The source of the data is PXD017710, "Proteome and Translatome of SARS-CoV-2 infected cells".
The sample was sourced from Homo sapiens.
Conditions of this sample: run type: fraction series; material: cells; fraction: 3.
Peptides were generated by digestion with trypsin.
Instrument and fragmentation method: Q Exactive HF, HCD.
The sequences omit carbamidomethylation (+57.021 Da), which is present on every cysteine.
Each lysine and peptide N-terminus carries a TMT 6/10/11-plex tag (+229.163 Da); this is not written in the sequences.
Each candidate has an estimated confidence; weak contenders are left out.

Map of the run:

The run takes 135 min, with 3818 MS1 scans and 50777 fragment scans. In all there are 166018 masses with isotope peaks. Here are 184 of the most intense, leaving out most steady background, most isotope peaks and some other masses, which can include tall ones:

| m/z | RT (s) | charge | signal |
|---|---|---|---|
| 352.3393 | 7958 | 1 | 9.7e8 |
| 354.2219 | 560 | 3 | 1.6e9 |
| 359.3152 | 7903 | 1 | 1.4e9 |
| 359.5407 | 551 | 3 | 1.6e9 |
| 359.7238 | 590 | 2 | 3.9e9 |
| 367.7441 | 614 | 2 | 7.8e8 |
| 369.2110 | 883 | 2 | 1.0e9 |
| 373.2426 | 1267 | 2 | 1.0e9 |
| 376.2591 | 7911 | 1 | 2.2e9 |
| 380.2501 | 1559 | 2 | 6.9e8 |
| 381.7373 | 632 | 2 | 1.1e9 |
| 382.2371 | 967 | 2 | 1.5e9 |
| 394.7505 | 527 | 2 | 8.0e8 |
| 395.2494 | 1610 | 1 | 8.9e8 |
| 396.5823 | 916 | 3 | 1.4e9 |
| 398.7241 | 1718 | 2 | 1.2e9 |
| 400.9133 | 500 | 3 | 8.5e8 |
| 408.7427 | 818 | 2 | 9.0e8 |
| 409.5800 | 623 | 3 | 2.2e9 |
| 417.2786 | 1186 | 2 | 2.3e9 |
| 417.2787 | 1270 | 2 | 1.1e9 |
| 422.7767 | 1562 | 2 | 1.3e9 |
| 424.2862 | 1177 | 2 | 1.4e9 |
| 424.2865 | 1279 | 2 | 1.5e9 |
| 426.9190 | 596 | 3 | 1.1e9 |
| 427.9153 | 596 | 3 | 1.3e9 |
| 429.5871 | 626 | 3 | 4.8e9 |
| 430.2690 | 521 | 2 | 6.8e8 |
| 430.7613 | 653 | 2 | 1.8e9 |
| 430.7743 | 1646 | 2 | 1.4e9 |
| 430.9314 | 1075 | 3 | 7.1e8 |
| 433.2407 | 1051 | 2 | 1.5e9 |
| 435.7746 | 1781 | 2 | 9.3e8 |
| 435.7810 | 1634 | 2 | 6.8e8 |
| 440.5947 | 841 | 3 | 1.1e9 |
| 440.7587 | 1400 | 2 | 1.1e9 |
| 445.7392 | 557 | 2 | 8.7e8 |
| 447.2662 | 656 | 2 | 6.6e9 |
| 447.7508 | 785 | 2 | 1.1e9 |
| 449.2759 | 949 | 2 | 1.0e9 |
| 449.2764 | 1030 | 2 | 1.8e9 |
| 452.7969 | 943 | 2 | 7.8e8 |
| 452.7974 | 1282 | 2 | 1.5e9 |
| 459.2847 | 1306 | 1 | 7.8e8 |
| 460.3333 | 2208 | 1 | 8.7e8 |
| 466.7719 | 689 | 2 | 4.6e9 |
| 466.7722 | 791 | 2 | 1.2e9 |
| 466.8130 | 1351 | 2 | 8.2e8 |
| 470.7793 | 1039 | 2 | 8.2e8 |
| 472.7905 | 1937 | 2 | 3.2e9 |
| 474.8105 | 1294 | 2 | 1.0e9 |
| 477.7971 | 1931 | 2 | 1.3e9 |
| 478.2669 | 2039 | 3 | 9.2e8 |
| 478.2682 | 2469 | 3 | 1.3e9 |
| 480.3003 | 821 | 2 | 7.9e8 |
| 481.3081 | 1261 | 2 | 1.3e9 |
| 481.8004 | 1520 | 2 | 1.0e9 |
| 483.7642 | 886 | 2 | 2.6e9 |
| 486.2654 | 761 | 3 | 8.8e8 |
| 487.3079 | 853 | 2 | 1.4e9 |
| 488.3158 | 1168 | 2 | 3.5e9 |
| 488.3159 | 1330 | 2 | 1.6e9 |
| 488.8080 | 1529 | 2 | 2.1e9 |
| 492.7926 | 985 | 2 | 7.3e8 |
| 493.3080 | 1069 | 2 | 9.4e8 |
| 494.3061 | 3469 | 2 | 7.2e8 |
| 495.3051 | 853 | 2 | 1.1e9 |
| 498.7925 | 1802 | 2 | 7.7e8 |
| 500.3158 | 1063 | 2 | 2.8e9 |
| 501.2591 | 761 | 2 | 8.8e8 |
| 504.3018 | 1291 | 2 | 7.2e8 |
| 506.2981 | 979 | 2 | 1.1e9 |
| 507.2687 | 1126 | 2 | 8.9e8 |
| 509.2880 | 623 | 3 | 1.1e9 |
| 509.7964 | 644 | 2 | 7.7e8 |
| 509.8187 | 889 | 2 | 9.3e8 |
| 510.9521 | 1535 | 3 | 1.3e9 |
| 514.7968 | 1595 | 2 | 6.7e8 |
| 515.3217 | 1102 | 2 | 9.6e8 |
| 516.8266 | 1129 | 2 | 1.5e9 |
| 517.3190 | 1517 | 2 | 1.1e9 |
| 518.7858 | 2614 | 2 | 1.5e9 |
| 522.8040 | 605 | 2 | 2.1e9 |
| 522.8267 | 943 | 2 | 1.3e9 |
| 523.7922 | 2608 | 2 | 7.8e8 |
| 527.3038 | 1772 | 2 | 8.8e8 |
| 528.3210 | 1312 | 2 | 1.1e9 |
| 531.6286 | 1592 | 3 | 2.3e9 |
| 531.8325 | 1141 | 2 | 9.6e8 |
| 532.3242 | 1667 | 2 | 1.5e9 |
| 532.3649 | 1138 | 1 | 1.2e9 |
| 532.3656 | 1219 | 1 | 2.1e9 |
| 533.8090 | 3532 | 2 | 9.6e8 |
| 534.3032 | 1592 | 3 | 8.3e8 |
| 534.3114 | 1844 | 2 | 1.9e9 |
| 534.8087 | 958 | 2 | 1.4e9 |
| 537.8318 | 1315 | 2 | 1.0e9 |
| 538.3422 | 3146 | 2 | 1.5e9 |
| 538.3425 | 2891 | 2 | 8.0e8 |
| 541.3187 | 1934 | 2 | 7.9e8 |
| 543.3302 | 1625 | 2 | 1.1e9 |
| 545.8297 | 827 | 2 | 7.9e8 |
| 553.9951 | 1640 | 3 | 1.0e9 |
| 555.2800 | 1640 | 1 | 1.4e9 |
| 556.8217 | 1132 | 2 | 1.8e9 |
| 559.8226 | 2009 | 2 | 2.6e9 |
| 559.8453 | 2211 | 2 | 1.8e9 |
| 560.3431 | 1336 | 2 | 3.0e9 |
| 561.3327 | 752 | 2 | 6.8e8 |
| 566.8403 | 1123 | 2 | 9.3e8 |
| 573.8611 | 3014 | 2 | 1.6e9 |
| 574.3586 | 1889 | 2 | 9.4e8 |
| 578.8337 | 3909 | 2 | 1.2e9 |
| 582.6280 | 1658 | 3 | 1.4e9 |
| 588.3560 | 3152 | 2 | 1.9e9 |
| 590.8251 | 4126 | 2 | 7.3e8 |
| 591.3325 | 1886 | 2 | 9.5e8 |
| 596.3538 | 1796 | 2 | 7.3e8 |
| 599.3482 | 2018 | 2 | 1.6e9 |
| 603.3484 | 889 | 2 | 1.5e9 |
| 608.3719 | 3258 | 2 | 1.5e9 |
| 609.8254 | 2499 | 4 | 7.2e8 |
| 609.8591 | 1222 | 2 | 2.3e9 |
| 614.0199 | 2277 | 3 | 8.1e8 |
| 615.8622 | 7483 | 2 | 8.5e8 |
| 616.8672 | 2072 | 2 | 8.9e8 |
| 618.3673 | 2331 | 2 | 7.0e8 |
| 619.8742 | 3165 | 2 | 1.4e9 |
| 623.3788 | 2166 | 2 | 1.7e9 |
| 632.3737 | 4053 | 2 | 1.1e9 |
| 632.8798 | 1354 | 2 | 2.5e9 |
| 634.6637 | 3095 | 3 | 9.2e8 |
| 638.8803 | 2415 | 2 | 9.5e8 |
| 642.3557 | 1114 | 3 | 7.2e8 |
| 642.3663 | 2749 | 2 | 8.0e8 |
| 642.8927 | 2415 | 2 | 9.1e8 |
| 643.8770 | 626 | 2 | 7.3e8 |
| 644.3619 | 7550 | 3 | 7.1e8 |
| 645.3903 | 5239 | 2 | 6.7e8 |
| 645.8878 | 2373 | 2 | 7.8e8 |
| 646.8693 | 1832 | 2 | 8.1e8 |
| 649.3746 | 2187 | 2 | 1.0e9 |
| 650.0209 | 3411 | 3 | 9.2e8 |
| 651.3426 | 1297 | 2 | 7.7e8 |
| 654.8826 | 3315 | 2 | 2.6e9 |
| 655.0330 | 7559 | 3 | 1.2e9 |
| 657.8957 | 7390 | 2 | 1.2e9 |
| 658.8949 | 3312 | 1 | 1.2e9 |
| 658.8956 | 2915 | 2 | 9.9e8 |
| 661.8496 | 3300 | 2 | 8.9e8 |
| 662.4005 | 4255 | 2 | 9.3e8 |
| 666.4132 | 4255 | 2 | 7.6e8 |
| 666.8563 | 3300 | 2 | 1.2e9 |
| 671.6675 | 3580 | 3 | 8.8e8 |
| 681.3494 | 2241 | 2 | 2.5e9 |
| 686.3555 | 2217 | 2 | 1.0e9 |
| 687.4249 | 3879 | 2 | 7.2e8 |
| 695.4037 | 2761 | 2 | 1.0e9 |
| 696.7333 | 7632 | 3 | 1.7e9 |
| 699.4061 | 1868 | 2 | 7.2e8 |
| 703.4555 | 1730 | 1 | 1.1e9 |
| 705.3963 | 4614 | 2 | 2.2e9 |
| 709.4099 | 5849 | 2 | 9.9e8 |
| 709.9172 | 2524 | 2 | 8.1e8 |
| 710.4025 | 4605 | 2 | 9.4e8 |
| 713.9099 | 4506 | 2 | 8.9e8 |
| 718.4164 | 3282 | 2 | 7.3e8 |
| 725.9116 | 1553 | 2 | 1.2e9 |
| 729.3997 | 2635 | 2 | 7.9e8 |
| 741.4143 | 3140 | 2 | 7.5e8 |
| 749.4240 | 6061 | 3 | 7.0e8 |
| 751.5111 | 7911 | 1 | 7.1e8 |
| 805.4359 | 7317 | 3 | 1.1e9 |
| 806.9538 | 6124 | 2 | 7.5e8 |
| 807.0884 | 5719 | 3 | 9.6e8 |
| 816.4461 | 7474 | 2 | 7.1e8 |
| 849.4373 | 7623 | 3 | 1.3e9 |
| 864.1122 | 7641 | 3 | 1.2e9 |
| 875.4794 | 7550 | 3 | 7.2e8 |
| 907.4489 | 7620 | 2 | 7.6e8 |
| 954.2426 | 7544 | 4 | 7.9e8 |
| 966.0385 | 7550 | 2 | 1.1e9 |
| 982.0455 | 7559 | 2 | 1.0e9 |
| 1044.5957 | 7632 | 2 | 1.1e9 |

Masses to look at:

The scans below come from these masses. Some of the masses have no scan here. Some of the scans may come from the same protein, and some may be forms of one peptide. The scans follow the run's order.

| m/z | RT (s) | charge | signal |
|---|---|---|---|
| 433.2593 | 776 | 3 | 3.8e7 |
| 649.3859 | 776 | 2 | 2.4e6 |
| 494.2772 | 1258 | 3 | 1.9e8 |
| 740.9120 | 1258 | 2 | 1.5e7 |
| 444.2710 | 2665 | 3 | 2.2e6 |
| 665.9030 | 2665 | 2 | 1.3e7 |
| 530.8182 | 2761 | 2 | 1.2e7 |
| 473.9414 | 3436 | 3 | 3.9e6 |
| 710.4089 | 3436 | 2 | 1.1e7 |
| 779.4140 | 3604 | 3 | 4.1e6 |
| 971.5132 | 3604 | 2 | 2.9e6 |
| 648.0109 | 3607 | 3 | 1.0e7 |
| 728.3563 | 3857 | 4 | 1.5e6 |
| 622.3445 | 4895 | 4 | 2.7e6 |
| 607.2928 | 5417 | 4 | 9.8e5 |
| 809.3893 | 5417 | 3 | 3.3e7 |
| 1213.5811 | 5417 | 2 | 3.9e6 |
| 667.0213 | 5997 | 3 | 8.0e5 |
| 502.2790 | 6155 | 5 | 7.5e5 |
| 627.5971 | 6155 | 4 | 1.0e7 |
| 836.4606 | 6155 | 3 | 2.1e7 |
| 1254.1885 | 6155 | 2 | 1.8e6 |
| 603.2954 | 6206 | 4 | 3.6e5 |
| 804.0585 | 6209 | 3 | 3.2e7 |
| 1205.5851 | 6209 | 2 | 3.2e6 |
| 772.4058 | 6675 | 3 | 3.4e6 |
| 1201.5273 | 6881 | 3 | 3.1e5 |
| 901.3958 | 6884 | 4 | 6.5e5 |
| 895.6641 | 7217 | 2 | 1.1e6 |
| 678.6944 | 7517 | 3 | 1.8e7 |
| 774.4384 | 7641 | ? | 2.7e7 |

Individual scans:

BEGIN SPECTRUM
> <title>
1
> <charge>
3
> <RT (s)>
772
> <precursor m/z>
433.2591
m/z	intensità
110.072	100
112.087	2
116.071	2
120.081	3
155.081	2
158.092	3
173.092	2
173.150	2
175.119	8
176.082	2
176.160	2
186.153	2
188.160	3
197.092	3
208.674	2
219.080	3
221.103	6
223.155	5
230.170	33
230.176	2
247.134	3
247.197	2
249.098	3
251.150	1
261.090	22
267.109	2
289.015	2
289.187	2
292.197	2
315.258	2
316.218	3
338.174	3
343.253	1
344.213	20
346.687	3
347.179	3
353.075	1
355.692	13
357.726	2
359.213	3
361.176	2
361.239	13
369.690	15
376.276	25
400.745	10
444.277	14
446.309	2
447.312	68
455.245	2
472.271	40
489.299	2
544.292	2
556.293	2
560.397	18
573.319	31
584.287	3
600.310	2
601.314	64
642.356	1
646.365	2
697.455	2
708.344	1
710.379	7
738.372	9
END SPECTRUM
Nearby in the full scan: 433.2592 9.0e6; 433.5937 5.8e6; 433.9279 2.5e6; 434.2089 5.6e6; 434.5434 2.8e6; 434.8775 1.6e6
Assignments: y1 +K 376.276, y2 +A 447.312, y3 +I 560.397, y4 +H 697.455, b1 +N 344.213, b2 +Q 472.271, b3 +E 601.314, b4 +H 738.372, b4++ 369.690, b2-NH3 455.245, b3-NH3 584.287, b4-NH3++ 361.176, a1 316.218, a2 444.277, a3 573.319, a4 710.379, HI-CO internal 223.155, EH-H2O internal 249.098, HI internal 251.150, EH internal 267.109, imm. H 110.072, cleaved tag 230.170
Top candidate: NQEHIAK (prob. 0.99)
From: Inositol 1,4,5-trisphosphate-gated calcium channel ITPR3 (ITPR3, Q14573)

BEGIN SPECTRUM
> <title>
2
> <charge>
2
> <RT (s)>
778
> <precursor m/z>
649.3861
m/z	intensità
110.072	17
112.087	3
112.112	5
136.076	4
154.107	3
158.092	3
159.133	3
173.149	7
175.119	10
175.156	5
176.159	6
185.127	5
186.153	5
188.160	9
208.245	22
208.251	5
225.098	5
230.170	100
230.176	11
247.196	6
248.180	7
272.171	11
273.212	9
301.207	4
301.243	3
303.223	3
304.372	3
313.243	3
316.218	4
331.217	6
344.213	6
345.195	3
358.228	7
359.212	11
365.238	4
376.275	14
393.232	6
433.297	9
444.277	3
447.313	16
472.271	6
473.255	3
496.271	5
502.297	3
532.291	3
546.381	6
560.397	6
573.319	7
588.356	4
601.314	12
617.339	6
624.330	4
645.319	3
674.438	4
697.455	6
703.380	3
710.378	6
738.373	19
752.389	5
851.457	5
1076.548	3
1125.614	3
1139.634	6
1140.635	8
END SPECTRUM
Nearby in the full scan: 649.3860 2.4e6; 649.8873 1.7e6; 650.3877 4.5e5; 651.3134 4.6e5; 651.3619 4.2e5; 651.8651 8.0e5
Same neutral mass as scan 1, at another charge and at about the same time. The peaks in common include that scan's b1, b2, b3, b4, y1, y2, y3 and y4.
Assignments: y1 +K 376.275, y2 +A 447.313, y3 +I 560.397, y4 +H 697.455, b1 +N 344.213, b2 +Q 472.271, b3 +E 601.314, b4 +H 738.373, b5 +I 851.457, a1 316.218, a2 444.277, a3 573.319, a4 710.378, imm. H 110.072, cleaved tag 230.170
Top candidate: NQEHIAK (prob. 0.98)
From: Inositol 1,4,5-trisphosphate-gated calcium channel ITPR3 (ITPR3, Q14573)

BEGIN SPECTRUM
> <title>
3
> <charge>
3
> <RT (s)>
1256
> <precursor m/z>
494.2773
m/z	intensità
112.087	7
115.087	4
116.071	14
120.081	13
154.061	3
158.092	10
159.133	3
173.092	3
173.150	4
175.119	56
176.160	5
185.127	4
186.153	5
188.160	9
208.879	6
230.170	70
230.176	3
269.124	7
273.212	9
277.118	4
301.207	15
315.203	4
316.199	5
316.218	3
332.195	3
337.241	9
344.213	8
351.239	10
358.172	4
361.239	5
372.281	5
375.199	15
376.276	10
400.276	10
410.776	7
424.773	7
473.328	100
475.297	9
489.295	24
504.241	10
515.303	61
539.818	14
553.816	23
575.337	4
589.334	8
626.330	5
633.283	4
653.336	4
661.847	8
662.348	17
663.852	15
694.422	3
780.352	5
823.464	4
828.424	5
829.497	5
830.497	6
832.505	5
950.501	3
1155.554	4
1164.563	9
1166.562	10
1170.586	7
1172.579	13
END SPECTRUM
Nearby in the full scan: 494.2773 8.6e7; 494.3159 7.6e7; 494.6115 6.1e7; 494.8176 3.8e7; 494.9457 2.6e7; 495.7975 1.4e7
Assignments: y1 +R 175.119, y3 +AE 375.199, y4 +E 504.241, y5 +E 633.283, y6 +F 780.352, b1 +N 344.213, b2++ +K 351.239, b3++ +F 424.773, b4++ +E 489.295, b5++ +E 553.816, b6++ +A 589.334, y1-NH3 158.092, y3-NH3 358.172, a1 316.218, imm. R-NH3 112.087, imm. F 120.081, cleaved tag 230.170
Top candidate: NKFEEAER (prob. 0.99)
From: Glucosidase 2 subunit beta (PRKCSH, P14314)

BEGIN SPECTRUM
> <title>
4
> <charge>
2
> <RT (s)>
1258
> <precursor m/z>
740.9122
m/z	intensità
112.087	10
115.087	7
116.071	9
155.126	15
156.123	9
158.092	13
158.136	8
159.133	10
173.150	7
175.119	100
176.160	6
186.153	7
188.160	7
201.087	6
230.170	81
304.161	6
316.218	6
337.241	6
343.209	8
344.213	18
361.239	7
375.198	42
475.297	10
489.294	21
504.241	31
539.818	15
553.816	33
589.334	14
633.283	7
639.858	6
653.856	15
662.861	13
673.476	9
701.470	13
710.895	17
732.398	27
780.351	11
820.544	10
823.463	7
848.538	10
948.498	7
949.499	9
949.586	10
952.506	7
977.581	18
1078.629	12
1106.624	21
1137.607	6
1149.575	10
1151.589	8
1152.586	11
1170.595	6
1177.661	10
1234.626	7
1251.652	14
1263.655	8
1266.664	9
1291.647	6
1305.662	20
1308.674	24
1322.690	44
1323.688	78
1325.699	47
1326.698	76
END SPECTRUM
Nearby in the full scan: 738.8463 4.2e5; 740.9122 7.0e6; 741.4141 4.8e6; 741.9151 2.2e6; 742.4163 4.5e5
Same neutral mass as scan 3, at another charge and at about the same time. Recurring here: scan 3's b4++, b5++, b6++, y1, y3, y4, y5 and y6.
Assignments: y1 +R 175.119, y2 +E 304.161, y3 +A 375.198, y4 +E 504.241, y5 +E 633.283, y6 +F 780.351, y7 +K 1137.607, b1 +N 344.213, b2 +K 701.470, b3 +F 848.538, b4 +E 977.581, b4++ 489.294, b5 +E 1106.624, b5++ 553.816, b6 +A 1177.661, b6++ 589.334, b7++ +E 653.856, y1-NH3 158.092, a1 316.218, a2 673.476, a3 820.544, a4 949.586, a5 1078.629, parent-NH3++ 732.398, imm. R-NH3 112.087, cleaved tag 230.170
Top candidate: NKFEEAER (prob. 0.99)
From: Glucosidase 2 subunit beta (PRKCSH, P14314)

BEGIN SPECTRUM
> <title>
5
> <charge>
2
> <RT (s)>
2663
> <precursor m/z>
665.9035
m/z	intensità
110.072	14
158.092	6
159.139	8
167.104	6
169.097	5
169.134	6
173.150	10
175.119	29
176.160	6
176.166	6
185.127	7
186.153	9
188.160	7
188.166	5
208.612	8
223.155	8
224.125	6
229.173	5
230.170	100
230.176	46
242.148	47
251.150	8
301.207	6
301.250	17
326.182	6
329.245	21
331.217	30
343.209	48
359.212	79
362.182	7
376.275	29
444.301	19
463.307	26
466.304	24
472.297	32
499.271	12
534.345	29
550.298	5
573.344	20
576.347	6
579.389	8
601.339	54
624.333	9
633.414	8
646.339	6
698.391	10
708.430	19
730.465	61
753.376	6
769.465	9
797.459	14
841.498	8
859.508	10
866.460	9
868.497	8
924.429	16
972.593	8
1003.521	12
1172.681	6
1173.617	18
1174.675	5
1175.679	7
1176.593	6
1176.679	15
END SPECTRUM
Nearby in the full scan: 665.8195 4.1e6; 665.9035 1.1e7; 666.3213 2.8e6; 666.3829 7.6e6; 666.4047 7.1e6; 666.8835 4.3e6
Assignments: y1 +K 376.275, y2 +S 463.307, y3 +A 534.345, y4 +V 633.414, y5 +P 730.465, y6 +E 859.508, y7 +I 972.593, b1 +E 359.212, b2 +I 472.297, b3 +E 601.339, b4 +P 698.391, b5 +V 797.459, b6 +A 868.497, y6-H2O 841.498, a1 331.217, a2 444.301, a3 573.344, a5 769.465, cleaved tag 230.170
Top candidate: EIEPVASK (prob. 0.99)
From: Replication factor C subunit 1 (RFC1, P35251)

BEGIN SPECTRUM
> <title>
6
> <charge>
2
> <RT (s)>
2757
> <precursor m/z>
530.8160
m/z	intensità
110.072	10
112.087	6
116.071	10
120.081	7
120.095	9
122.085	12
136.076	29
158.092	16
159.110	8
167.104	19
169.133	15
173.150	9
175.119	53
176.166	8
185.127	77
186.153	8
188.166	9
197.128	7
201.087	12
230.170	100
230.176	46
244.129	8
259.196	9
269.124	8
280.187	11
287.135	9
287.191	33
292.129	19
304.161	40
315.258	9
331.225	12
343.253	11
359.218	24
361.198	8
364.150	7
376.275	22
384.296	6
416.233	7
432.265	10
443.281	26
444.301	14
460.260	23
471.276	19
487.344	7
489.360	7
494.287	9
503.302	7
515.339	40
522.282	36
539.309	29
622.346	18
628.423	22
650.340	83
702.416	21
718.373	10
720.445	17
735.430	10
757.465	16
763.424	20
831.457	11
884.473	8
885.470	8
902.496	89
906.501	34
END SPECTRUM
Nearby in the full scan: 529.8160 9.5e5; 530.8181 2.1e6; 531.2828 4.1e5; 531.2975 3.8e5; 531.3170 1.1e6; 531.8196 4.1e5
Assignments: y1 +R 175.119, y2 +E 304.161, y6 718.373, b1 +L 343.253, b2 +T 444.301, b3 +A 515.339, b4 +L 628.423, b5 +E 757.465, y1-NH3 158.092, y2-NH3 287.135, a1 315.258, a3 487.344, imm. R-NH3 112.087, cleaved tag 230.170
Top candidate: LTALEER (prob. 0.45); else ITALEER (prob. 0.45); else none of these (prob. 0.10)
From: Inositol 1,4,5-trisphosphate-gated calcium channel ITPR3 (ITPR3, Q14573) (or a close relative)

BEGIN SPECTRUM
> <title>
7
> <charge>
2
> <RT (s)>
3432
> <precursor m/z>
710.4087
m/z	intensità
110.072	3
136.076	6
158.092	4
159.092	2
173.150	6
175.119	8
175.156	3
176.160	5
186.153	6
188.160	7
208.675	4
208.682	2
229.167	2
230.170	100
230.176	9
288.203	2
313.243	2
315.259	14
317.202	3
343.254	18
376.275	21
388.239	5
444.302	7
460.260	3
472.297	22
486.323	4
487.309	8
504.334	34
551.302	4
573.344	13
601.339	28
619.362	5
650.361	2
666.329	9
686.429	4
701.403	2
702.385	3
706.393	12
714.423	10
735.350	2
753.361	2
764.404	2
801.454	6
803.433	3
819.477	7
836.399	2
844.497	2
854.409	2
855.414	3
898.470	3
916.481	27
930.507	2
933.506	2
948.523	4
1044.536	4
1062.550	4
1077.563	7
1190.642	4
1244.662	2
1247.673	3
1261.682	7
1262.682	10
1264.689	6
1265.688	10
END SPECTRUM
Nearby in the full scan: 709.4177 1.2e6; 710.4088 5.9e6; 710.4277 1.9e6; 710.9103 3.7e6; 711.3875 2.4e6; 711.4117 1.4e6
Assignments: y1 +K 376.275, y2 +Q 504.334, y3 +D 619.362, y4 +S 706.393, y5 +L 819.477, y6 +E 948.523, y7 +E 1077.563, b1 +L 343.254, b2 +E 472.297, b3 +E 601.339, b4 +L 714.423, b5 +S 801.454, b6 +D 916.481, b7 +Q 1044.536, y2-H2O 486.323, y2-NH3 487.309, y6-H2O 930.507, b6-H2O 898.470, a1 315.259, a2 444.302, a3 573.344, a4 686.429, parent-H2O++ 701.403, cleaved tag 230.170
Top candidate: LEELSDQK (prob. 0.99)
From: Inositol 1,4,5-trisphosphate-gated calcium channel ITPR3 (ITPR3, Q14573)
Likely co-fragmented peptide: SAYDSTMETM[Oxidation]NYAQIR (3+), giving y1 175.119, y2 288.203, b2 388.239, b3 551.302, y5 650.361, b4 666.329, b5 753.361, y6 764.404, b6 854.409

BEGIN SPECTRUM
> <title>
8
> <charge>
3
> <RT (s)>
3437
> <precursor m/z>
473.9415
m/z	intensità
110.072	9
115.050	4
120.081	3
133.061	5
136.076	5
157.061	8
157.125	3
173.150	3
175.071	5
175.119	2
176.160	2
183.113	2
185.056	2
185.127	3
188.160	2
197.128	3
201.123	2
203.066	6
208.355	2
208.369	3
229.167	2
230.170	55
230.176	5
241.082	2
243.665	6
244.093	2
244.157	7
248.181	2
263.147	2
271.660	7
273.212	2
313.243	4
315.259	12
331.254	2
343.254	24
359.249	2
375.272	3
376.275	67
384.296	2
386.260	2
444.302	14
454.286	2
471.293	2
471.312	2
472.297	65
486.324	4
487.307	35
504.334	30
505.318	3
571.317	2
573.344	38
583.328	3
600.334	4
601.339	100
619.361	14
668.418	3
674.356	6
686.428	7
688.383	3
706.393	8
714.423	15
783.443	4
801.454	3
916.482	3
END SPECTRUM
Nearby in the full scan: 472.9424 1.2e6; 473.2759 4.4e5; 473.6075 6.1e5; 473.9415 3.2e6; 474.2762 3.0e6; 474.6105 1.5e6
The same neutral mass as scan 7, in a different charge state and at about the same time. Shared peaks include scan 7's b3, b4, b5, b6, y1, y2, y3 and y4.
Assignments: y1 +K 376.275, y2 +Q 504.334, y3 +D 619.361, y4 +S 706.393, b1 +L 343.254, b2 +E 472.297, b3 +E 601.339, b4 +L 714.423, b5 +S 801.454, b6 +D 916.482, y1-NH3 359.249, y2-H2O 486.324, y2-NH3 487.307, y2-NH3++ 244.157, y4-H2O 688.383, b2-H2O 454.286, b3-H2O 583.328, b5-H2O 783.443, a1 315.259, a2 444.302, a3 573.344, a4 686.428, SD-CO internal 175.071, LS-H2O internal 183.113, SD-H2O internal 185.056, LS internal 201.123, SD internal 203.066, DQ internal 244.093, cleaved tag 230.170
Top candidate: LEELSDQK (prob. 0.99)
From: Inositol 1,4,5-trisphosphate-gated calcium channel ITPR3 (ITPR3, Q14573)

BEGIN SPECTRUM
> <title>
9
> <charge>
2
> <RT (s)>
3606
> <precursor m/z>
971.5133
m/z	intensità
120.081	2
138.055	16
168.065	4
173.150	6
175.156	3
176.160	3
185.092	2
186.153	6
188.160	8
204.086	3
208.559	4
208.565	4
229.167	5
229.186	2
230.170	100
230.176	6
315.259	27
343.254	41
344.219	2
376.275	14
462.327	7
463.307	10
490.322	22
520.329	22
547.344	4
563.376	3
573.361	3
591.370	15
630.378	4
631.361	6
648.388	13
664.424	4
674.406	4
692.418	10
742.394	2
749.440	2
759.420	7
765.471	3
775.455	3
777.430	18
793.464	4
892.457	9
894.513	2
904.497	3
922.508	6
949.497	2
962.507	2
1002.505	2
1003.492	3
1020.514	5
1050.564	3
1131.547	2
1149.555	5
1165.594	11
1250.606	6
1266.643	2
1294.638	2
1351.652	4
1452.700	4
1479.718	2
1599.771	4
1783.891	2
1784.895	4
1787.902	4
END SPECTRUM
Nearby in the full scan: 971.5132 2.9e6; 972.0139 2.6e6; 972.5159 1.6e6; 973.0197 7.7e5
Assignments: y1 +K 376.275, y2 +S 463.307, y3 +G 520.329, y4 +Q 648.388, y5 +E 777.430, y6 +D 892.457, y7 +Q 1020.514, y8 +E 1149.555, y9 +T 1250.606, y10 +T 1351.652, y11 +T 1452.700, y12 +F 1599.771, b1 +L 343.254, b2 +F 490.322, b3 +T 591.370, b4 +T 692.418, b5 +T 793.464, b6 +E 922.508, b7 +Q 1050.564, b8 +D 1165.594, b9 +E 1294.638, b11 +QG 1479.718, y4-H2O 630.378, y4-NH3 631.361, y5-H2O 759.420, y7-H2O 1002.505, y7-NH3 1003.492, y8-H2O 1131.547, b3-H2O 573.361, b4-H2O 674.406, b5-H2O 775.455, b6-H2O 904.497, a1 315.259, a2 462.327, a3 563.376, a4 664.424, a5 765.471, a6 894.513, a9 1266.643, parent-H2O++ 962.507, imm. F 120.081, cleaved tag 230.170
Top candidate: LFTTTEQDEQGSK (prob. 0.99)
From: Inositol 1,4,5-trisphosphate-gated calcium channel ITPR3 (ITPR3, Q14573)

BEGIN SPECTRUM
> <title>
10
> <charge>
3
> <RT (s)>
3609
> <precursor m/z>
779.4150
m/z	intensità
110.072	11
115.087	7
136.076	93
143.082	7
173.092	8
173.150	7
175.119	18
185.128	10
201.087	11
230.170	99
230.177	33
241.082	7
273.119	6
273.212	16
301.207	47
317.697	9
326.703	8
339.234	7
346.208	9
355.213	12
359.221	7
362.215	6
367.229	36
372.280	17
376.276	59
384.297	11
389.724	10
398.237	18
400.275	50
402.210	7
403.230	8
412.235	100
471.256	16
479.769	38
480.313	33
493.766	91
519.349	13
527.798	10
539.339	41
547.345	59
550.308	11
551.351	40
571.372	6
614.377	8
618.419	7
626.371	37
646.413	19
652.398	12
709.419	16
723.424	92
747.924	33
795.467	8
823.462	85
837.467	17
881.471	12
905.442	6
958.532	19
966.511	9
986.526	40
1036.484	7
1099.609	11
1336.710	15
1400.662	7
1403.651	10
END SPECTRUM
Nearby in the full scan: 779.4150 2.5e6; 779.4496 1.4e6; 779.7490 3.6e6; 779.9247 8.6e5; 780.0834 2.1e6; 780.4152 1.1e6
Assignments: y1 +K 376.276, y2 +Y 539.339, y3 +S 626.371, y4 +P 723.424, y4++ 362.215, y5 +N 837.467, y6 +E 966.511, b1 +H 367.229, b2 +L 480.313, b3 +A 551.351, b4 +T 652.398, b4++ 326.703, b5 +G 709.419, b5++ 355.213, b6 +N 823.462, b6++ 412.235, b7 +Y 986.526, b7++ 493.766, b8 +L 1099.609, b8++ 550.308, b4-H2O++ 317.697, b5-H2O++ 346.208, b6-H2O++ 403.230, a1 339.234, a6 795.467, a7 958.532, AA-CO internal 115.087, AA internal 143.082, AT internal 173.092, LA internal 185.128, AE internal 201.087, TGN internal 273.119, imm. H 110.072, imm. Y 136.076, cleaved tag 230.170
Top candidate: HLATGNYLAAEENPSYK (prob. 0.99)
From: Inositol 1,4,5-trisphosphate-gated calcium channel ITPR3 (ITPR3, Q14573)

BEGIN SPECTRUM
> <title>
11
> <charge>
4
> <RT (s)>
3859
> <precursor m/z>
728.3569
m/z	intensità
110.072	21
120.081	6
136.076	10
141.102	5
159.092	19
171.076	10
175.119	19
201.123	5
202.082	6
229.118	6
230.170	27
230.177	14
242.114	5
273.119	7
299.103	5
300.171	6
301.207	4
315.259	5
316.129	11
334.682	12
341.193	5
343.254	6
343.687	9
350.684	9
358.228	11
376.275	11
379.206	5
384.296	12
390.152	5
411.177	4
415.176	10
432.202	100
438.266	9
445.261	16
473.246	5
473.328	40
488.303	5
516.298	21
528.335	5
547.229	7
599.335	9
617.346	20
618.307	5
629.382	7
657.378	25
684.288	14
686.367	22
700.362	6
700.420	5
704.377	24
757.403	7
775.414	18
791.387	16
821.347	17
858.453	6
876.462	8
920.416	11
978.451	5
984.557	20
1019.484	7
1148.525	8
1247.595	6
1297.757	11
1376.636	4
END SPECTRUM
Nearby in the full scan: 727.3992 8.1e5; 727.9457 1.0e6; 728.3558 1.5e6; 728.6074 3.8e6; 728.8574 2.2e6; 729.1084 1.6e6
Assignments: y1 +R 175.119, y3 +PC 432.202, y4 +D 547.229, y5 +H 684.288, y6 +H 821.347, y6++ 411.177, y7 +V 920.416, y8 +V 1019.484, y9 +E 1148.525, y10 +V 1247.595, y11 +E 1376.636, b1 +Q 358.228, b2 +S 445.261, b3 +A 516.298, b4 +T 617.346, b5 +S 704.377, b6 +A 775.414, b7 +T 876.462, y3-NH3 415.176, b4-H2O 599.335, b5-H2O 686.367, b6-H2O 757.403, b7-H2O 858.453, a3 488.303, EV-CO internal 201.123, SN internal 202.082, EV internal 229.118, SNA internal 273.119, LW internal 300.171, WE internal 316.129, HHD internal 390.152, imm. H 110.072, imm. W 159.092, cleaved tag 230.170
Top candidate: QSATSATSSNALWEVEVVHHDPCR (prob. 0.99)
From: Inositol 1,4,5-trisphosphate-gated calcium channel ITPR3 (ITPR3, Q14573)

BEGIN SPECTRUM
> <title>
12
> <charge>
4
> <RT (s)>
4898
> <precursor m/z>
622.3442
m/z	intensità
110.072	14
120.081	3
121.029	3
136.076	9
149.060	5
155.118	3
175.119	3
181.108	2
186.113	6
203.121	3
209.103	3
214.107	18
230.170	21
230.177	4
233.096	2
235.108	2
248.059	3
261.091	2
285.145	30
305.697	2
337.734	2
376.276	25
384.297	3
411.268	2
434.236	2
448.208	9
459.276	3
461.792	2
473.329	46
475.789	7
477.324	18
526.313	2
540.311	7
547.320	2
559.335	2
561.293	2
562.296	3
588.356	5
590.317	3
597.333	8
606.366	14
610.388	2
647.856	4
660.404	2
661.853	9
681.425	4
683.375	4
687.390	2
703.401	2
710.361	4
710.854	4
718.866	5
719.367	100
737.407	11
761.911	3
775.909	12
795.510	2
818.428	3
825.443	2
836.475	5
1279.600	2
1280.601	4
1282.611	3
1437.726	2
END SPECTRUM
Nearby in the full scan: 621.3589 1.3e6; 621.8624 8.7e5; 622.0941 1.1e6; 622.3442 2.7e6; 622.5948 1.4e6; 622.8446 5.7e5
Assignments: y1 +K 376.276, y2 +T 477.324, y3 +E 606.366, y4 +M 737.407, y5 +V 836.475, b2++ +SK 337.734, b3++ +F 411.268, b4++ +E 475.789, b5++ +E 540.311, b6++ +N 597.333, b7++ +E 661.853, b8 +D 1437.726, b8++ 719.367, b9++ +I 775.909, b10++ +V 825.443, y3-H2O 588.356, b8-H2O++ 710.361, b8-NH3++ 710.854, ME-CO internal 233.096, ME internal 261.091, imm. F 120.081, cleaved tag 230.170
Top candidate: SKFEENEDIVVMETK at M+1 (prob. 0.99)
From: Inositol 1,4,5-trisphosphate-gated calcium channel ITPR3 (ITPR3, Q14573)

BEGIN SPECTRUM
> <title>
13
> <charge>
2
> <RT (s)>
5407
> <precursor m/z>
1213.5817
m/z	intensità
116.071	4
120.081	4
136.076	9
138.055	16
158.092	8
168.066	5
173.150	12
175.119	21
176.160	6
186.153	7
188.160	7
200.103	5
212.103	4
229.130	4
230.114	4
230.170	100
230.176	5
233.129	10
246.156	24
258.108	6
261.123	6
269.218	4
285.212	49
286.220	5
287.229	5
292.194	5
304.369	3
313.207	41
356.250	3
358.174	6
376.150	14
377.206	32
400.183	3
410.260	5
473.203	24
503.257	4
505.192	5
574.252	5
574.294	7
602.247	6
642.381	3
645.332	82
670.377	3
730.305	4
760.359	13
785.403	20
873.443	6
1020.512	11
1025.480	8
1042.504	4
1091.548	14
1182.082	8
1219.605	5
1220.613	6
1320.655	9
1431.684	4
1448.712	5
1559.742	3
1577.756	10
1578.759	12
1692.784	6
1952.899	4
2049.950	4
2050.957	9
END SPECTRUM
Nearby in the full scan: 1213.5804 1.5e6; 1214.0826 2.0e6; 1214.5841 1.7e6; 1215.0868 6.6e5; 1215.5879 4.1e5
Assignments: y1 +R 175.119, y2 +A 246.156, y4 +QE 503.257, y5 +A 574.294, y6 +A 645.332, y7 +D 760.359, y8 +I 873.443, y9 +F 1020.512, y10 +A 1091.548, y11 +Q 1219.605, y12 +T 1320.655, y13 +Q 1448.712, y14 +E 1577.756, y15 +D 1692.784, y17 +PY 1952.899, y18 +P 2049.950, y18++ 1025.480, b1 +M[Oxidation] 377.206, y1-NH3 158.092, y2-NH3 229.130, y3-NH3 358.174, y13-NH3 1431.684, y14-H2O 1559.742, b2-CH4SO 410.260, b4-CH4SO 670.377, b5-CH4SO 785.403, b7-CH4SO 1042.504, QA internal 200.103, QT-H2O internal 212.103, QT internal 230.114, PY-CO internal 233.129, EQ internal 258.108, PY internal 261.123, PYD internal 376.150, AAQE internal 400.183, PPYD internal 473.203, PYDE internal 505.192, PPYDE internal 602.247, PPYDEQ internal 730.305, imm. F 120.081, imm. Y 136.076, cleaved tag 230.170, y11 isotope 1220.613, y14 isotope 1578.759, y18 isotope 2050.957
Top candidate: M[Oxidation]PPYDEQTQAFIDAAQEAR (prob. 0.99)
From: Glucosidase 2 subunit beta (PRKCSH, P14314)

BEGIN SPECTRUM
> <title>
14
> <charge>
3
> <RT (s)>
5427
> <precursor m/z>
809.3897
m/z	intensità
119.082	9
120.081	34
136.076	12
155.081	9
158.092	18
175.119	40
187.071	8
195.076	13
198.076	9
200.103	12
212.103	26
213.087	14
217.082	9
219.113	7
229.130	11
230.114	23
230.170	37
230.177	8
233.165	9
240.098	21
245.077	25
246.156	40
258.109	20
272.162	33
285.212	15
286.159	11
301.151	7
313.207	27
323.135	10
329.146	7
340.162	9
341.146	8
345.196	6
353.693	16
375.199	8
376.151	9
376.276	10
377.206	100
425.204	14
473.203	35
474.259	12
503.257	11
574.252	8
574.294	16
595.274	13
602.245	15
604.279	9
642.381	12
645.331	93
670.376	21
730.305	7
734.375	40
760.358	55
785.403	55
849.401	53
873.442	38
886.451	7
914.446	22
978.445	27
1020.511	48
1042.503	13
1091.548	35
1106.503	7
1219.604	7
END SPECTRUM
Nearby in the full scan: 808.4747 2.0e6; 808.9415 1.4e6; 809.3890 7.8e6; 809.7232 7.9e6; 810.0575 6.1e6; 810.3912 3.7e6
Same neutral mass as scan 13, at another charge and at about the same time. Recurring here: that scan's y4, y5, y6, y7, y8, y9, y10 and y11.
Assignments: y1 +R 175.119, y2 +A 246.156, y3 +E 375.199, y4 +Q 503.257, y5 +A 574.294, y6 +A 645.331, y7 +D 760.358, y8 +I 873.442, y9 +F 1020.511, y10 +A 1091.548, y11 +Q 1219.604, b1 +M[Oxidation] 377.206, b2 +P 474.259, b4 +PY 734.375, b5 +D 849.401, b6 +E 978.445, b7 +Q 1106.503, y1-NH3 158.092, y2-NH3 229.130, b4-CH4SO 670.376, b5-CH4SO 785.403, b6-CH4SO 914.446, b7-CH4SO 1042.503, DA internal 187.071, QA internal 200.103, QT-H2O internal 212.103, DE-CO internal 217.082, AF internal 219.113, QT internal 230.114, EQ-H2O internal 240.098, DE internal 245.077, EQ internal 258.109, TQA internal 301.151, AQE internal 329.146, PYD internal 376.151, PPYD internal 473.203, PPYDE internal 602.245, PPYDEQ internal 730.305, imm. F 120.081, imm. Y 136.076, cleaved tag 230.170
Top candidate: M[Oxidation]PPYDEQTQAFIDAAQEAR (prob. 0.99)
From: Glucosidase 2 subunit beta (PRKCSH, P14314)

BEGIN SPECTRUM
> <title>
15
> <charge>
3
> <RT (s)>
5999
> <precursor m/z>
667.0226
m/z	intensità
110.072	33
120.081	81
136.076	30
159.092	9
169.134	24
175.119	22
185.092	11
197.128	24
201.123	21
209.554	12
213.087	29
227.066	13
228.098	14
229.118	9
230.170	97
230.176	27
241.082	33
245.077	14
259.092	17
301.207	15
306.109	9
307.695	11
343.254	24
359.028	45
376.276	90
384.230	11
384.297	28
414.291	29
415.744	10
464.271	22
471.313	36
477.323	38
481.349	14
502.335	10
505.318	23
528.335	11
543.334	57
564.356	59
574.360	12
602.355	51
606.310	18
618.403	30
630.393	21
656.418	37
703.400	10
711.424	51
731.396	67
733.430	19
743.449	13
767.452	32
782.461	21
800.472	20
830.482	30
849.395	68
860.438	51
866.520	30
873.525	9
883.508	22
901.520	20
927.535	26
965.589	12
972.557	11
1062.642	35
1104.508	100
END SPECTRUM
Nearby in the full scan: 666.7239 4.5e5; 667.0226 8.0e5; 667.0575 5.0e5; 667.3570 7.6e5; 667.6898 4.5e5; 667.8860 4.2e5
Assignments: y1 +K 376.276, y2 +T 477.323, y3 +S 564.356, y4 +F 711.424, y5 +A 782.461, b1 +L 343.254, b2 +A 414.291, b3 +G 471.313, b4 +M 602.355, b5 +E 731.396, b6 +E 860.438, b8 +ED 1104.508, a4 574.360, a5 703.400, imm. F 120.081, cleaved tag 230.170
Top candidate: LAGMEEEDLAFSTK (prob. 0.99)
From: General transcription and DNA repair factor IIH helicase/translocase subunit XPB (ERCC3, P19447)

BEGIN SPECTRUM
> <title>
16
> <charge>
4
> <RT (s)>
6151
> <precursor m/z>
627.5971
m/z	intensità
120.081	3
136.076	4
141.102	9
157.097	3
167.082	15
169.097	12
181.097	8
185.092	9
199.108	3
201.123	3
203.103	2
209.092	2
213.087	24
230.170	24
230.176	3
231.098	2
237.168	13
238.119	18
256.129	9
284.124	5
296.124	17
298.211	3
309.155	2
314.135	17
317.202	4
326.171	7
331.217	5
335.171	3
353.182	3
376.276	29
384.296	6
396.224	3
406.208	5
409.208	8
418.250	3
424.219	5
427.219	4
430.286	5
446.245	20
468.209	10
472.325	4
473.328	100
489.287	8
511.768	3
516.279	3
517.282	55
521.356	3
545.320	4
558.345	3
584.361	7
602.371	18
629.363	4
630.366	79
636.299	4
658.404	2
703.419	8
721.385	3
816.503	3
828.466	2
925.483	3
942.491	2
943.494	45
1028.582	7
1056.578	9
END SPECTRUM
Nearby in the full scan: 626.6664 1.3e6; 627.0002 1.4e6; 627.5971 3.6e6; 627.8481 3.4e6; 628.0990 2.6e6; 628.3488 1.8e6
Assignments: y1 +K 376.276, y2 +P 473.328, y2++ 237.168, y3 +E 602.371, y4 +T 703.419, y5 +L 816.503, y7 +PD 1028.582, b1 +S 317.202, b2 +E 446.245, b3 +A 517.282, b4 +L 630.366, b6 +PT 828.466, b7 +D 943.494, b8 +L 1056.578, y3-H2O 584.361, b7-H2O 925.483, a2 418.250, a3 489.287, PA-CO internal 141.102, PS-CO internal 157.097, PS-H2O internal 167.082, PA internal 169.097, PT-H2O internal 181.097, PS internal 185.092, PT internal 199.108, TE-CO internal 203.103, PD internal 213.087, TE internal 231.098, APS-H2O internal 238.119, APS internal 256.129, APD internal 284.124, PTD-H2O internal 296.124, PTD internal 314.135, DLP internal 326.171, PAPS internal 353.182, PAPSA internal 424.219, LPTD internal 427.219, PSAPD internal 468.209, cleaved tag 230.170
Top candidate: SEALPTDLPAPSAPDLTEPK (prob. 0.99)
From: Glucosidase 2 subunit beta (PRKCSH, P14314)

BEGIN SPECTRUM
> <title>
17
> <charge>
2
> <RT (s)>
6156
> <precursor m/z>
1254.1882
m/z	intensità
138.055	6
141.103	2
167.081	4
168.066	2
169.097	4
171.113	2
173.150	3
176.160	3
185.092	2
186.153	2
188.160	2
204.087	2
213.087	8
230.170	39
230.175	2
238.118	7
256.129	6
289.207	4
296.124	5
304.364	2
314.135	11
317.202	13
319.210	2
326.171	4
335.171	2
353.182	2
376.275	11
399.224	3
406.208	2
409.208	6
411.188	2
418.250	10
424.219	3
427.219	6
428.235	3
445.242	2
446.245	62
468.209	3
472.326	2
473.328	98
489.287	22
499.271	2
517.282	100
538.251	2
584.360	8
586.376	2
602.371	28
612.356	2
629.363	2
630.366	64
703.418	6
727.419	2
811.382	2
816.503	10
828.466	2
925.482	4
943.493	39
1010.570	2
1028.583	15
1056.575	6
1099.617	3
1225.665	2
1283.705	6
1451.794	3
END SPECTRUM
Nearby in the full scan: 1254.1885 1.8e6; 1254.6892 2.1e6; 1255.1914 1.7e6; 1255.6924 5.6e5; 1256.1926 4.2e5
Same neutral mass as scan 16, in a different charge state and at about the same time. Recurring here: scan 16's b7, b8, y1, y2, y3, y4, y5 and y7.
Assignments: y1 +K 376.275, y2 +P 473.328, y3 +E 602.371, y4 +T 703.418, y5 +L 816.503, y7 +PD 1028.583, y8 +A 1099.617, y10 +PS 1283.705, y12 +PA 1451.794, b1 +S 317.202, b2 +E 446.245, b3 +A 517.282, b4 +L 630.366, b5 +P 727.419, b6 +T 828.466, b7 +D 943.493, b8 +L 1056.575, y3-H2O 584.360, y7-H2O 1010.570, b2-H2O 428.235, b3-H2O 499.271, b4-H2O 612.356, b7-H2O 925.482, a1 289.207, a2 418.250, a3 489.287, PA-CO internal 141.103, PS-H2O internal 167.081, PA internal 169.097, PS internal 185.092, PD internal 213.087, APS-H2O internal 238.118, APS internal 256.129, PTD-H2O internal 296.124, PTD internal 314.135, DLP internal 326.171, PAPS internal 353.182, PAPSA internal 424.219, LPTD internal 427.219, PSAPD internal 468.209, cleaved tag 230.170
Top candidate: SEALPTDLPAPSAPDLTEPK (prob. 0.99)
From: Glucosidase 2 subunit beta (PRKCSH, P14314)

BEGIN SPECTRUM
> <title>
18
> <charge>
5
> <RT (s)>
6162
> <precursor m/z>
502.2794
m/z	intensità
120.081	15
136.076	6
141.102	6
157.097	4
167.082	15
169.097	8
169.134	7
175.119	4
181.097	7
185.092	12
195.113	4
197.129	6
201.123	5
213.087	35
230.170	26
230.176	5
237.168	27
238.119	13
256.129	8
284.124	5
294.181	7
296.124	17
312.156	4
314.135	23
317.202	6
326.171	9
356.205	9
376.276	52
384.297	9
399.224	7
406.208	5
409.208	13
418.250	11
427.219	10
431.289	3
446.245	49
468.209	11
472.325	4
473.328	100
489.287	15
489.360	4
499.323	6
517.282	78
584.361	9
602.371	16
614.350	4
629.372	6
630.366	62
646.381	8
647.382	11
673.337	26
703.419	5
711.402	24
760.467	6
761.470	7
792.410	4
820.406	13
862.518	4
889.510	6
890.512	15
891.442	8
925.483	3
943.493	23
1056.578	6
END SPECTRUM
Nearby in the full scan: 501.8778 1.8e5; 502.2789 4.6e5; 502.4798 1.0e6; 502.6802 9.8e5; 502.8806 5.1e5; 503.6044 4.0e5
Same neutral mass as scan 17, at another charge and at about the same time. Recurring here: that scan's b3, b4, b7, b8, y1, y2, y3 and y4.
Assignments: y1 +K 376.276, y2 +P 473.328, y2++ 237.168, y3 +E 602.371, y4 +T 703.419, b1 +S 317.202, b2 +E 446.245, b3 +A 517.282, b4 +L 630.366, b7 +PTD 943.493, b8 +L 1056.578, y3-H2O 584.361, b7-H2O 925.483, a2 418.250, a3 489.287, PA-CO internal 141.102, PS-CO internal 157.097, PS-H2O internal 167.082, PA internal 169.097, PS internal 185.092, PD internal 213.087, APS-H2O internal 238.119, APS internal 256.129, APD internal 284.124, PTD-H2O internal 296.124, PTD internal 314.135, DLP internal 326.171, LPTD internal 427.219, PSAPD internal 468.209, cleaved tag 230.170
Top candidate: SEALPTDLPAPSAPDLTEPK (prob. 0.99)
From: Glucosidase 2 subunit beta (PRKCSH, P14314)

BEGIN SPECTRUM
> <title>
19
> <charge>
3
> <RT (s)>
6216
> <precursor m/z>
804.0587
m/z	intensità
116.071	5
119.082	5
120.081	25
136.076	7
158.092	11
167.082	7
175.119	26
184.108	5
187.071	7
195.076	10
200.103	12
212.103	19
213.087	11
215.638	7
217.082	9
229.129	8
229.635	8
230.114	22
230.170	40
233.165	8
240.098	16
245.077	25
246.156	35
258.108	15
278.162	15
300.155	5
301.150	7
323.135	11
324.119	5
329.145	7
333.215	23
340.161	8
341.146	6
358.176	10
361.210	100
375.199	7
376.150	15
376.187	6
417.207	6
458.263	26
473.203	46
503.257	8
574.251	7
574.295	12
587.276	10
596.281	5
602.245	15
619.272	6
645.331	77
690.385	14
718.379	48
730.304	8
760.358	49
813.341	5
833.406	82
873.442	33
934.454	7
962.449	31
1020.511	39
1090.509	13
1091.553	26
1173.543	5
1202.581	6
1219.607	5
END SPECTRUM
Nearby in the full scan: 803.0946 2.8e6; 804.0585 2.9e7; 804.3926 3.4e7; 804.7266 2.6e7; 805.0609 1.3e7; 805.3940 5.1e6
Relative to scan 14, this peptide measures about 15.99 Da lighter. Recurring here: scan 14's y4, y5, y6, y7, y8, y9, y10 and y11. Moved by the same mass: scan 14's b1 to 361.210, b2 to 458.263, b4 to 718.379, b5 to 833.406, b6 to 962.449.
Assignments: y1 +R 175.119, y2 +A 246.156, y3 +E 375.199, y4 +Q 503.257, y5 +A 574.295, y6 +A 645.331, y7 +D 760.358, y8 +I 873.442, y9 +F 1020.511, y10 +A 1091.553, y11 +Q 1219.607, b1 +M 361.210, b2 +P 458.263, b4 +PY 718.379, b5 +D 833.406, b6 +E 962.449, b7 +Q 1090.509, y1-NH3 158.092, y2-NH3 229.129, y3-NH3 358.176, y11-NH3 1202.581, b8-H2O 1173.543, a1 333.215, a4 690.385, a6 934.454, DA internal 187.071, QA internal 200.103, QT-H2O internal 212.103, DE-CO internal 217.082, QT internal 230.114, EQ-H2O internal 240.098, DE internal 245.077, EQ internal 258.108, IDA internal 300.155, TQA internal 301.150, AQE internal 329.145, PYD internal 376.150, FID internal 376.187, PPYD internal 473.203, PPYDE internal 602.245, PPYDEQ internal 730.304, imm. F 120.081, imm. Y 136.076, cleaved tag 230.170
Top candidate: MPPYDEQTQAFIDAAQEAR (prob. 0.99)
From: Glucosidase 2 subunit beta (PRKCSH, P14314)

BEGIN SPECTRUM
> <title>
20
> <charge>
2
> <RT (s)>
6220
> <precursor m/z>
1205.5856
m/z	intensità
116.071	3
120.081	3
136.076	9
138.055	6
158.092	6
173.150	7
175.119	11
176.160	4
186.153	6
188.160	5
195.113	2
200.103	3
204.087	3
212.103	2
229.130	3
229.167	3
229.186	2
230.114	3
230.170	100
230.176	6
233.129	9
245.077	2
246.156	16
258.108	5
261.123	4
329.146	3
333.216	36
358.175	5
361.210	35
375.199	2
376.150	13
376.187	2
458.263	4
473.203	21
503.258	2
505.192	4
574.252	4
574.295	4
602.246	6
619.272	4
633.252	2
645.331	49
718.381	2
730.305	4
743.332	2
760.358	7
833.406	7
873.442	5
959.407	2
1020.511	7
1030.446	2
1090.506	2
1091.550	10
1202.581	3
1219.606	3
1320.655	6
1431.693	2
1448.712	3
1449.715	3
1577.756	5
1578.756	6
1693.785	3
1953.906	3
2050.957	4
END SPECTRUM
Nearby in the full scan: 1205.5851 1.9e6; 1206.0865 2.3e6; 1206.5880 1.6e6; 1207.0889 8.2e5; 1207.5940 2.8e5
Same neutral mass as scan 19, in a different charge state and at about the same time. Recurring here: that scan's y4, y5, y6, y7, y8, y9, y10 and y11.
Assignments: y1 +R 175.119, y2 +A 246.156, y3 +E 375.199, y4 +Q 503.258, y5 +A 574.295, y6 +A 645.331, y7 +D 760.358, y8 +I 873.442, y9 +F 1020.511, y10 +A 1091.550, y11 +Q 1219.606, y12 +T 1320.655, y13 +Q 1448.712, y14 +E 1577.756, b1 +M 361.210, b2 +P 458.263, b4 +PY 718.381, b5 +D 833.406, b7 +EQ 1090.506, y1-NH3 158.092, y2-NH3 229.130, y3-NH3 358.175, y7-NH3 743.332, y11-NH3 1202.581, y13-NH3 1431.693, a1 333.216, PP internal 195.113, QA internal 200.103, QT-H2O internal 212.103, QT internal 230.114, PY-CO internal 233.129, DE internal 245.077, EQ internal 258.108, PY internal 261.123, AQE internal 329.146, PYD internal 376.150, FID internal 376.187, PPYD internal 473.203, PYDE internal 505.192, PPYDE internal 602.246, PYDEQ internal 633.252, PPYDEQ internal 730.305, imm. F 120.081, imm. Y 136.076, cleaved tag 230.170, y13 isotope 1449.715, y14 isotope 1578.756
Top candidate: MPPYDEQTQAFIDAAQEAR (prob. 0.99)
From: Glucosidase 2 subunit beta (PRKCSH, P14314)

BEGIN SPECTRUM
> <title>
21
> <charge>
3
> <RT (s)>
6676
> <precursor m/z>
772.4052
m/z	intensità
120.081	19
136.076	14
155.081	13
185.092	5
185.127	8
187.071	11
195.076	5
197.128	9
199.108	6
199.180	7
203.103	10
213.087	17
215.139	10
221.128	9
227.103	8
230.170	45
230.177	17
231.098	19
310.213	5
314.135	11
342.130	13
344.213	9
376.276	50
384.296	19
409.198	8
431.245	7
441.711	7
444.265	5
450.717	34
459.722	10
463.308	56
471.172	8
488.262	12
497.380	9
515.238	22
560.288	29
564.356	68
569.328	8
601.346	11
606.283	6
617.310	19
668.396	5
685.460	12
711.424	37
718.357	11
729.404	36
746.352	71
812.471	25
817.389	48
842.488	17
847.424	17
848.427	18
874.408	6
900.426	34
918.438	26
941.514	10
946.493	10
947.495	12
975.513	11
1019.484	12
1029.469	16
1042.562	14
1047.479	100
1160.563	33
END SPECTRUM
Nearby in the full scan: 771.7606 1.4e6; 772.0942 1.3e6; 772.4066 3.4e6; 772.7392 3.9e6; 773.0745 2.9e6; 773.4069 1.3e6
Assignments: y1 +K 376.276, y2 +S 463.308, y3 +T 564.356, y4 +F 711.424, y5 +T 812.471, y6 +E 941.514, y7 +T 1042.562, b1 +N 344.213, b2 +S 431.245, b3 +E 560.288, b4 +G 617.310, b5 +E 746.352, b6 +A 817.389, b7 +T 918.438, b8 +E 1047.479, b9 +L 1160.563, b7-H2O 900.426, b8-H2O 1029.469, a5 718.357, a8 1019.484, EG internal 187.071, IT-H2O internal 197.128, TE-CO internal 203.103, TE-H2O internal 213.087, IT internal 215.139, TE internal 231.098, imm. F 120.081, cleaved tag 230.170
Top candidate: NSEGEATELITETFTSK (prob. 0.99)
From: General transcription and DNA repair factor IIH helicase/translocase subunit XPB (ERCC3, P19447)

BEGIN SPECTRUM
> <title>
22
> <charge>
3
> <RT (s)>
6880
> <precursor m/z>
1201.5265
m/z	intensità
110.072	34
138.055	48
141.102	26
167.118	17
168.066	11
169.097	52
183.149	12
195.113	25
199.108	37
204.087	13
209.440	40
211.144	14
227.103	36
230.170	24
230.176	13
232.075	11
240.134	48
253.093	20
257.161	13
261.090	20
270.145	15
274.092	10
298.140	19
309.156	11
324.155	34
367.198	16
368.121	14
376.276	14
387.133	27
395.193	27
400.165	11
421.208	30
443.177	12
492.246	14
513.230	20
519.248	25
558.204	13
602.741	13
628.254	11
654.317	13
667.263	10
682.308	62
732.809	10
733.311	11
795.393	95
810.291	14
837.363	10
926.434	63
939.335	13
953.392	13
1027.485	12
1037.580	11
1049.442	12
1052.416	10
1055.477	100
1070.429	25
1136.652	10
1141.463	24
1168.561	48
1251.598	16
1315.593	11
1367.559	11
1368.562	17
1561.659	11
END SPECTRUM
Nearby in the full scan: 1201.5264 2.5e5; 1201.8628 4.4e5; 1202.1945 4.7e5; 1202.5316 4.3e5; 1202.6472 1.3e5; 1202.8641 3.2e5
Assignments: y4 513.230, y5 +D 628.254, y9 1070.429, y10 +A 1141.463, y12 +PE 1367.559, y13++ +P 732.809, y14 +P 1561.659, b2 +CE 519.248, b3 +Y 682.308, b4 +L 795.393, b5 +M 926.434, b6 +E 1055.477, b7 +L 1168.561, b8 +M[Oxidation] 1315.593, y9-H2O 1052.416, b8-CH4SO 1251.598, a3 654.317, a6 1027.485, PAA internal 240.134, TPA internal 270.145, PEA internal 298.140, PEP internal 324.155, DDH internal 368.121, CPE internal 387.133, PPEA internal 395.193, PAAC internal 400.165, PEPP internal 421.208, PTED internal 443.177, PPPEA internal 492.246, PTEDD internal 558.204, imm. H 110.072, cleaved tag 230.170, y13++ isotope 733.311, y12 isotope 1368.562
Top candidate: CEYLMELM[Oxidation]TPAACPEPPPEAPTEDDHDEL (prob. 0.99)
From: Glucosidase 2 subunit beta (PRKCSH, P14314)

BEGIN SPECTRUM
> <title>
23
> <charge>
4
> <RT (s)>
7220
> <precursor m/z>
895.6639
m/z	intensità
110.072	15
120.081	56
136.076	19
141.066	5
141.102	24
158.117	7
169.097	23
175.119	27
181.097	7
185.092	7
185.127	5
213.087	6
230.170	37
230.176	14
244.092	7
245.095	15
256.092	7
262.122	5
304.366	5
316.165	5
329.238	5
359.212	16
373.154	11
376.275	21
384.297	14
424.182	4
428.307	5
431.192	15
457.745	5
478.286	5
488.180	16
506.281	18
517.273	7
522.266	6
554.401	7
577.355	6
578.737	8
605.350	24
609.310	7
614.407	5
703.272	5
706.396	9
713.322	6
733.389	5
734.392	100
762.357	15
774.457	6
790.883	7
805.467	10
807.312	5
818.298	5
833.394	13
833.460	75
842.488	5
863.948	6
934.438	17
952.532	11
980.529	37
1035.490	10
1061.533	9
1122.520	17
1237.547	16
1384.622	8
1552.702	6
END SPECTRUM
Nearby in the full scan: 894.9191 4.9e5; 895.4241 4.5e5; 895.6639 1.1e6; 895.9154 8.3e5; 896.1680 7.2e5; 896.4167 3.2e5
Assignments: y1 +R 175.119, y4 +NLD 517.273, y6 +NM 762.357, y7 +A 833.394, y8 +T 934.438, y9 +T 1035.490, y10 +S 1122.520, y11 +D 1237.547, y12 +F 1384.622, y14 +PA 1552.702, b1 +E 359.212, b2 +F 506.281, b3 +V 605.350, b4 +E 734.392, b5 +V 833.460, b6 +F 980.529, a2 478.286, a3 577.355, a4 706.396, a5 805.467, a6 952.532, AP-CO internal 141.102, AP internal 169.097, QD internal 244.092, PM[Oxidation] internal 245.095, PAF internal 316.165, PM[Oxidation]Q internal 373.154, PAFD internal 431.192, PM[Oxidation]QD internal 488.180, imm. F 120.081, cleaved tag 230.170
Top candidate: EFVEVFPM[Oxidation]QDSGADGTAPAFDSTTANMNLDR at M+1 (prob. 0.98)
From: Inositol 1,4,5-trisphosphate-gated calcium channel ITPR3 (ITPR3, Q14573)

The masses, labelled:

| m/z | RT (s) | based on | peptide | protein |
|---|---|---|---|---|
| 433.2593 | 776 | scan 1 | NQEHIAK | ITPR3 |
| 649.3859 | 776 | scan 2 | NQEHIAK | ITPR3 |
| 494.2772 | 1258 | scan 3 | NKFEEAER | PRKCSH |
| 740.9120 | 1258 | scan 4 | NKFEEAER | PRKCSH |
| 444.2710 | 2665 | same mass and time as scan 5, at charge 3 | EIEPVASK | RFC1 |
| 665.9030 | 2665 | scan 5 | EIEPVASK | RFC1 |
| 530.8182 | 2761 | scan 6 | LTALEER (I or L uncertain) | ITPR3 (or a close relative) |
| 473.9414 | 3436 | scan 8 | LEELSDQK | ITPR3 |
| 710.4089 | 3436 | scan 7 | LEELSDQK | ITPR3 |
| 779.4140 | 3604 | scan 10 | HLATGNYLAAEENPSYK | ITPR3 |
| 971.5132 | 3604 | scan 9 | LFTTTEQDEQGSK | ITPR3 |
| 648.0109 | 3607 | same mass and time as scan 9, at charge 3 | LFTTTEQDEQGSK | ITPR3 |
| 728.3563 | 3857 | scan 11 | QSATSATSSNALWEVEVVHHDPCR | ITPR3 |
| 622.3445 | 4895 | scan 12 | SKFEENEDIVVMETK at M+1 | ITPR3 |
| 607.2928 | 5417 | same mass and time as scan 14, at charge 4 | M[Oxidation]PPYDEQTQAFIDAAQEAR | PRKCSH |
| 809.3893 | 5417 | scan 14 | M[Oxidation]PPYDEQTQAFIDAAQEAR | PRKCSH |
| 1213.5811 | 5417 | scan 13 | M[Oxidation]PPYDEQTQAFIDAAQEAR | PRKCSH |
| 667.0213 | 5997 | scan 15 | LAGMEEEDLAFSTK | ERCC3 |
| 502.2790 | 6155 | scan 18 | SEALPTDLPAPSAPDLTEPK | PRKCSH |
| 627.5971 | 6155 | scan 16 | SEALPTDLPAPSAPDLTEPK | PRKCSH |
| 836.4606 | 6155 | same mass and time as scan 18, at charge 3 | SEALPTDLPAPSAPDLTEPK | PRKCSH |
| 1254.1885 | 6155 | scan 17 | SEALPTDLPAPSAPDLTEPK | PRKCSH |
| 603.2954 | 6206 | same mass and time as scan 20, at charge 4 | MPPYDEQTQAFIDAAQEAR | PRKCSH |
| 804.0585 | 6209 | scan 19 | MPPYDEQTQAFIDAAQEAR | PRKCSH |
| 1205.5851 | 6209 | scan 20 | MPPYDEQTQAFIDAAQEAR | PRKCSH |
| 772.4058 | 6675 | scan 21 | NSEGEATELITETFTSK | ERCC3 |
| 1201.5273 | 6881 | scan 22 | CEYLMELM[Oxidation]TPAACPEPPPEAPTEDDHDEL | PRKCSH |
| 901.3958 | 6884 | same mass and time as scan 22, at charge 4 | CEYLMELM[Oxidation]TPAACPEPPPEAPTEDDHDEL | PRKCSH |
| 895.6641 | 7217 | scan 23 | EFVEVFPM[Oxidation]QDSGADGTAPAFDSTTANMNLDR at M+1 | ITPR3 |
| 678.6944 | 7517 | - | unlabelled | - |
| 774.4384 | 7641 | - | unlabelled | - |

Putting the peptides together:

- Scans 1, 2, 6, 7, 8, 9, 10, 11, 12 and 23: 8 peptides of Inositol 1,4,5-trisphosphate-gated calcium channel ITPR3 (ITPR3, Q14573). These scans cover residues 271-294, 308-324, 538-545, 570-576, 954-968, 997-1027, 1599-1605 and 2155-2167 of its 2671 residues. 1 of the peptides could also come from a close relative.
- Scans 3, 4, 13, 14, 16, 17, 18, 19, 20 and 22: 4 peptides of Glucosidase 2 subunit beta (PRKCSH, P14314). These scans cover residues 282-301, 356-382 and 500-528 of its 528 residues.
- Scans 15 and 21: 2 peptides of General transcription and DNA repair factor IIH helicase/translocase subunit XPB (ERCC3, P19447). These scans cover residues 201-217 and 693-706 of its 782 residues.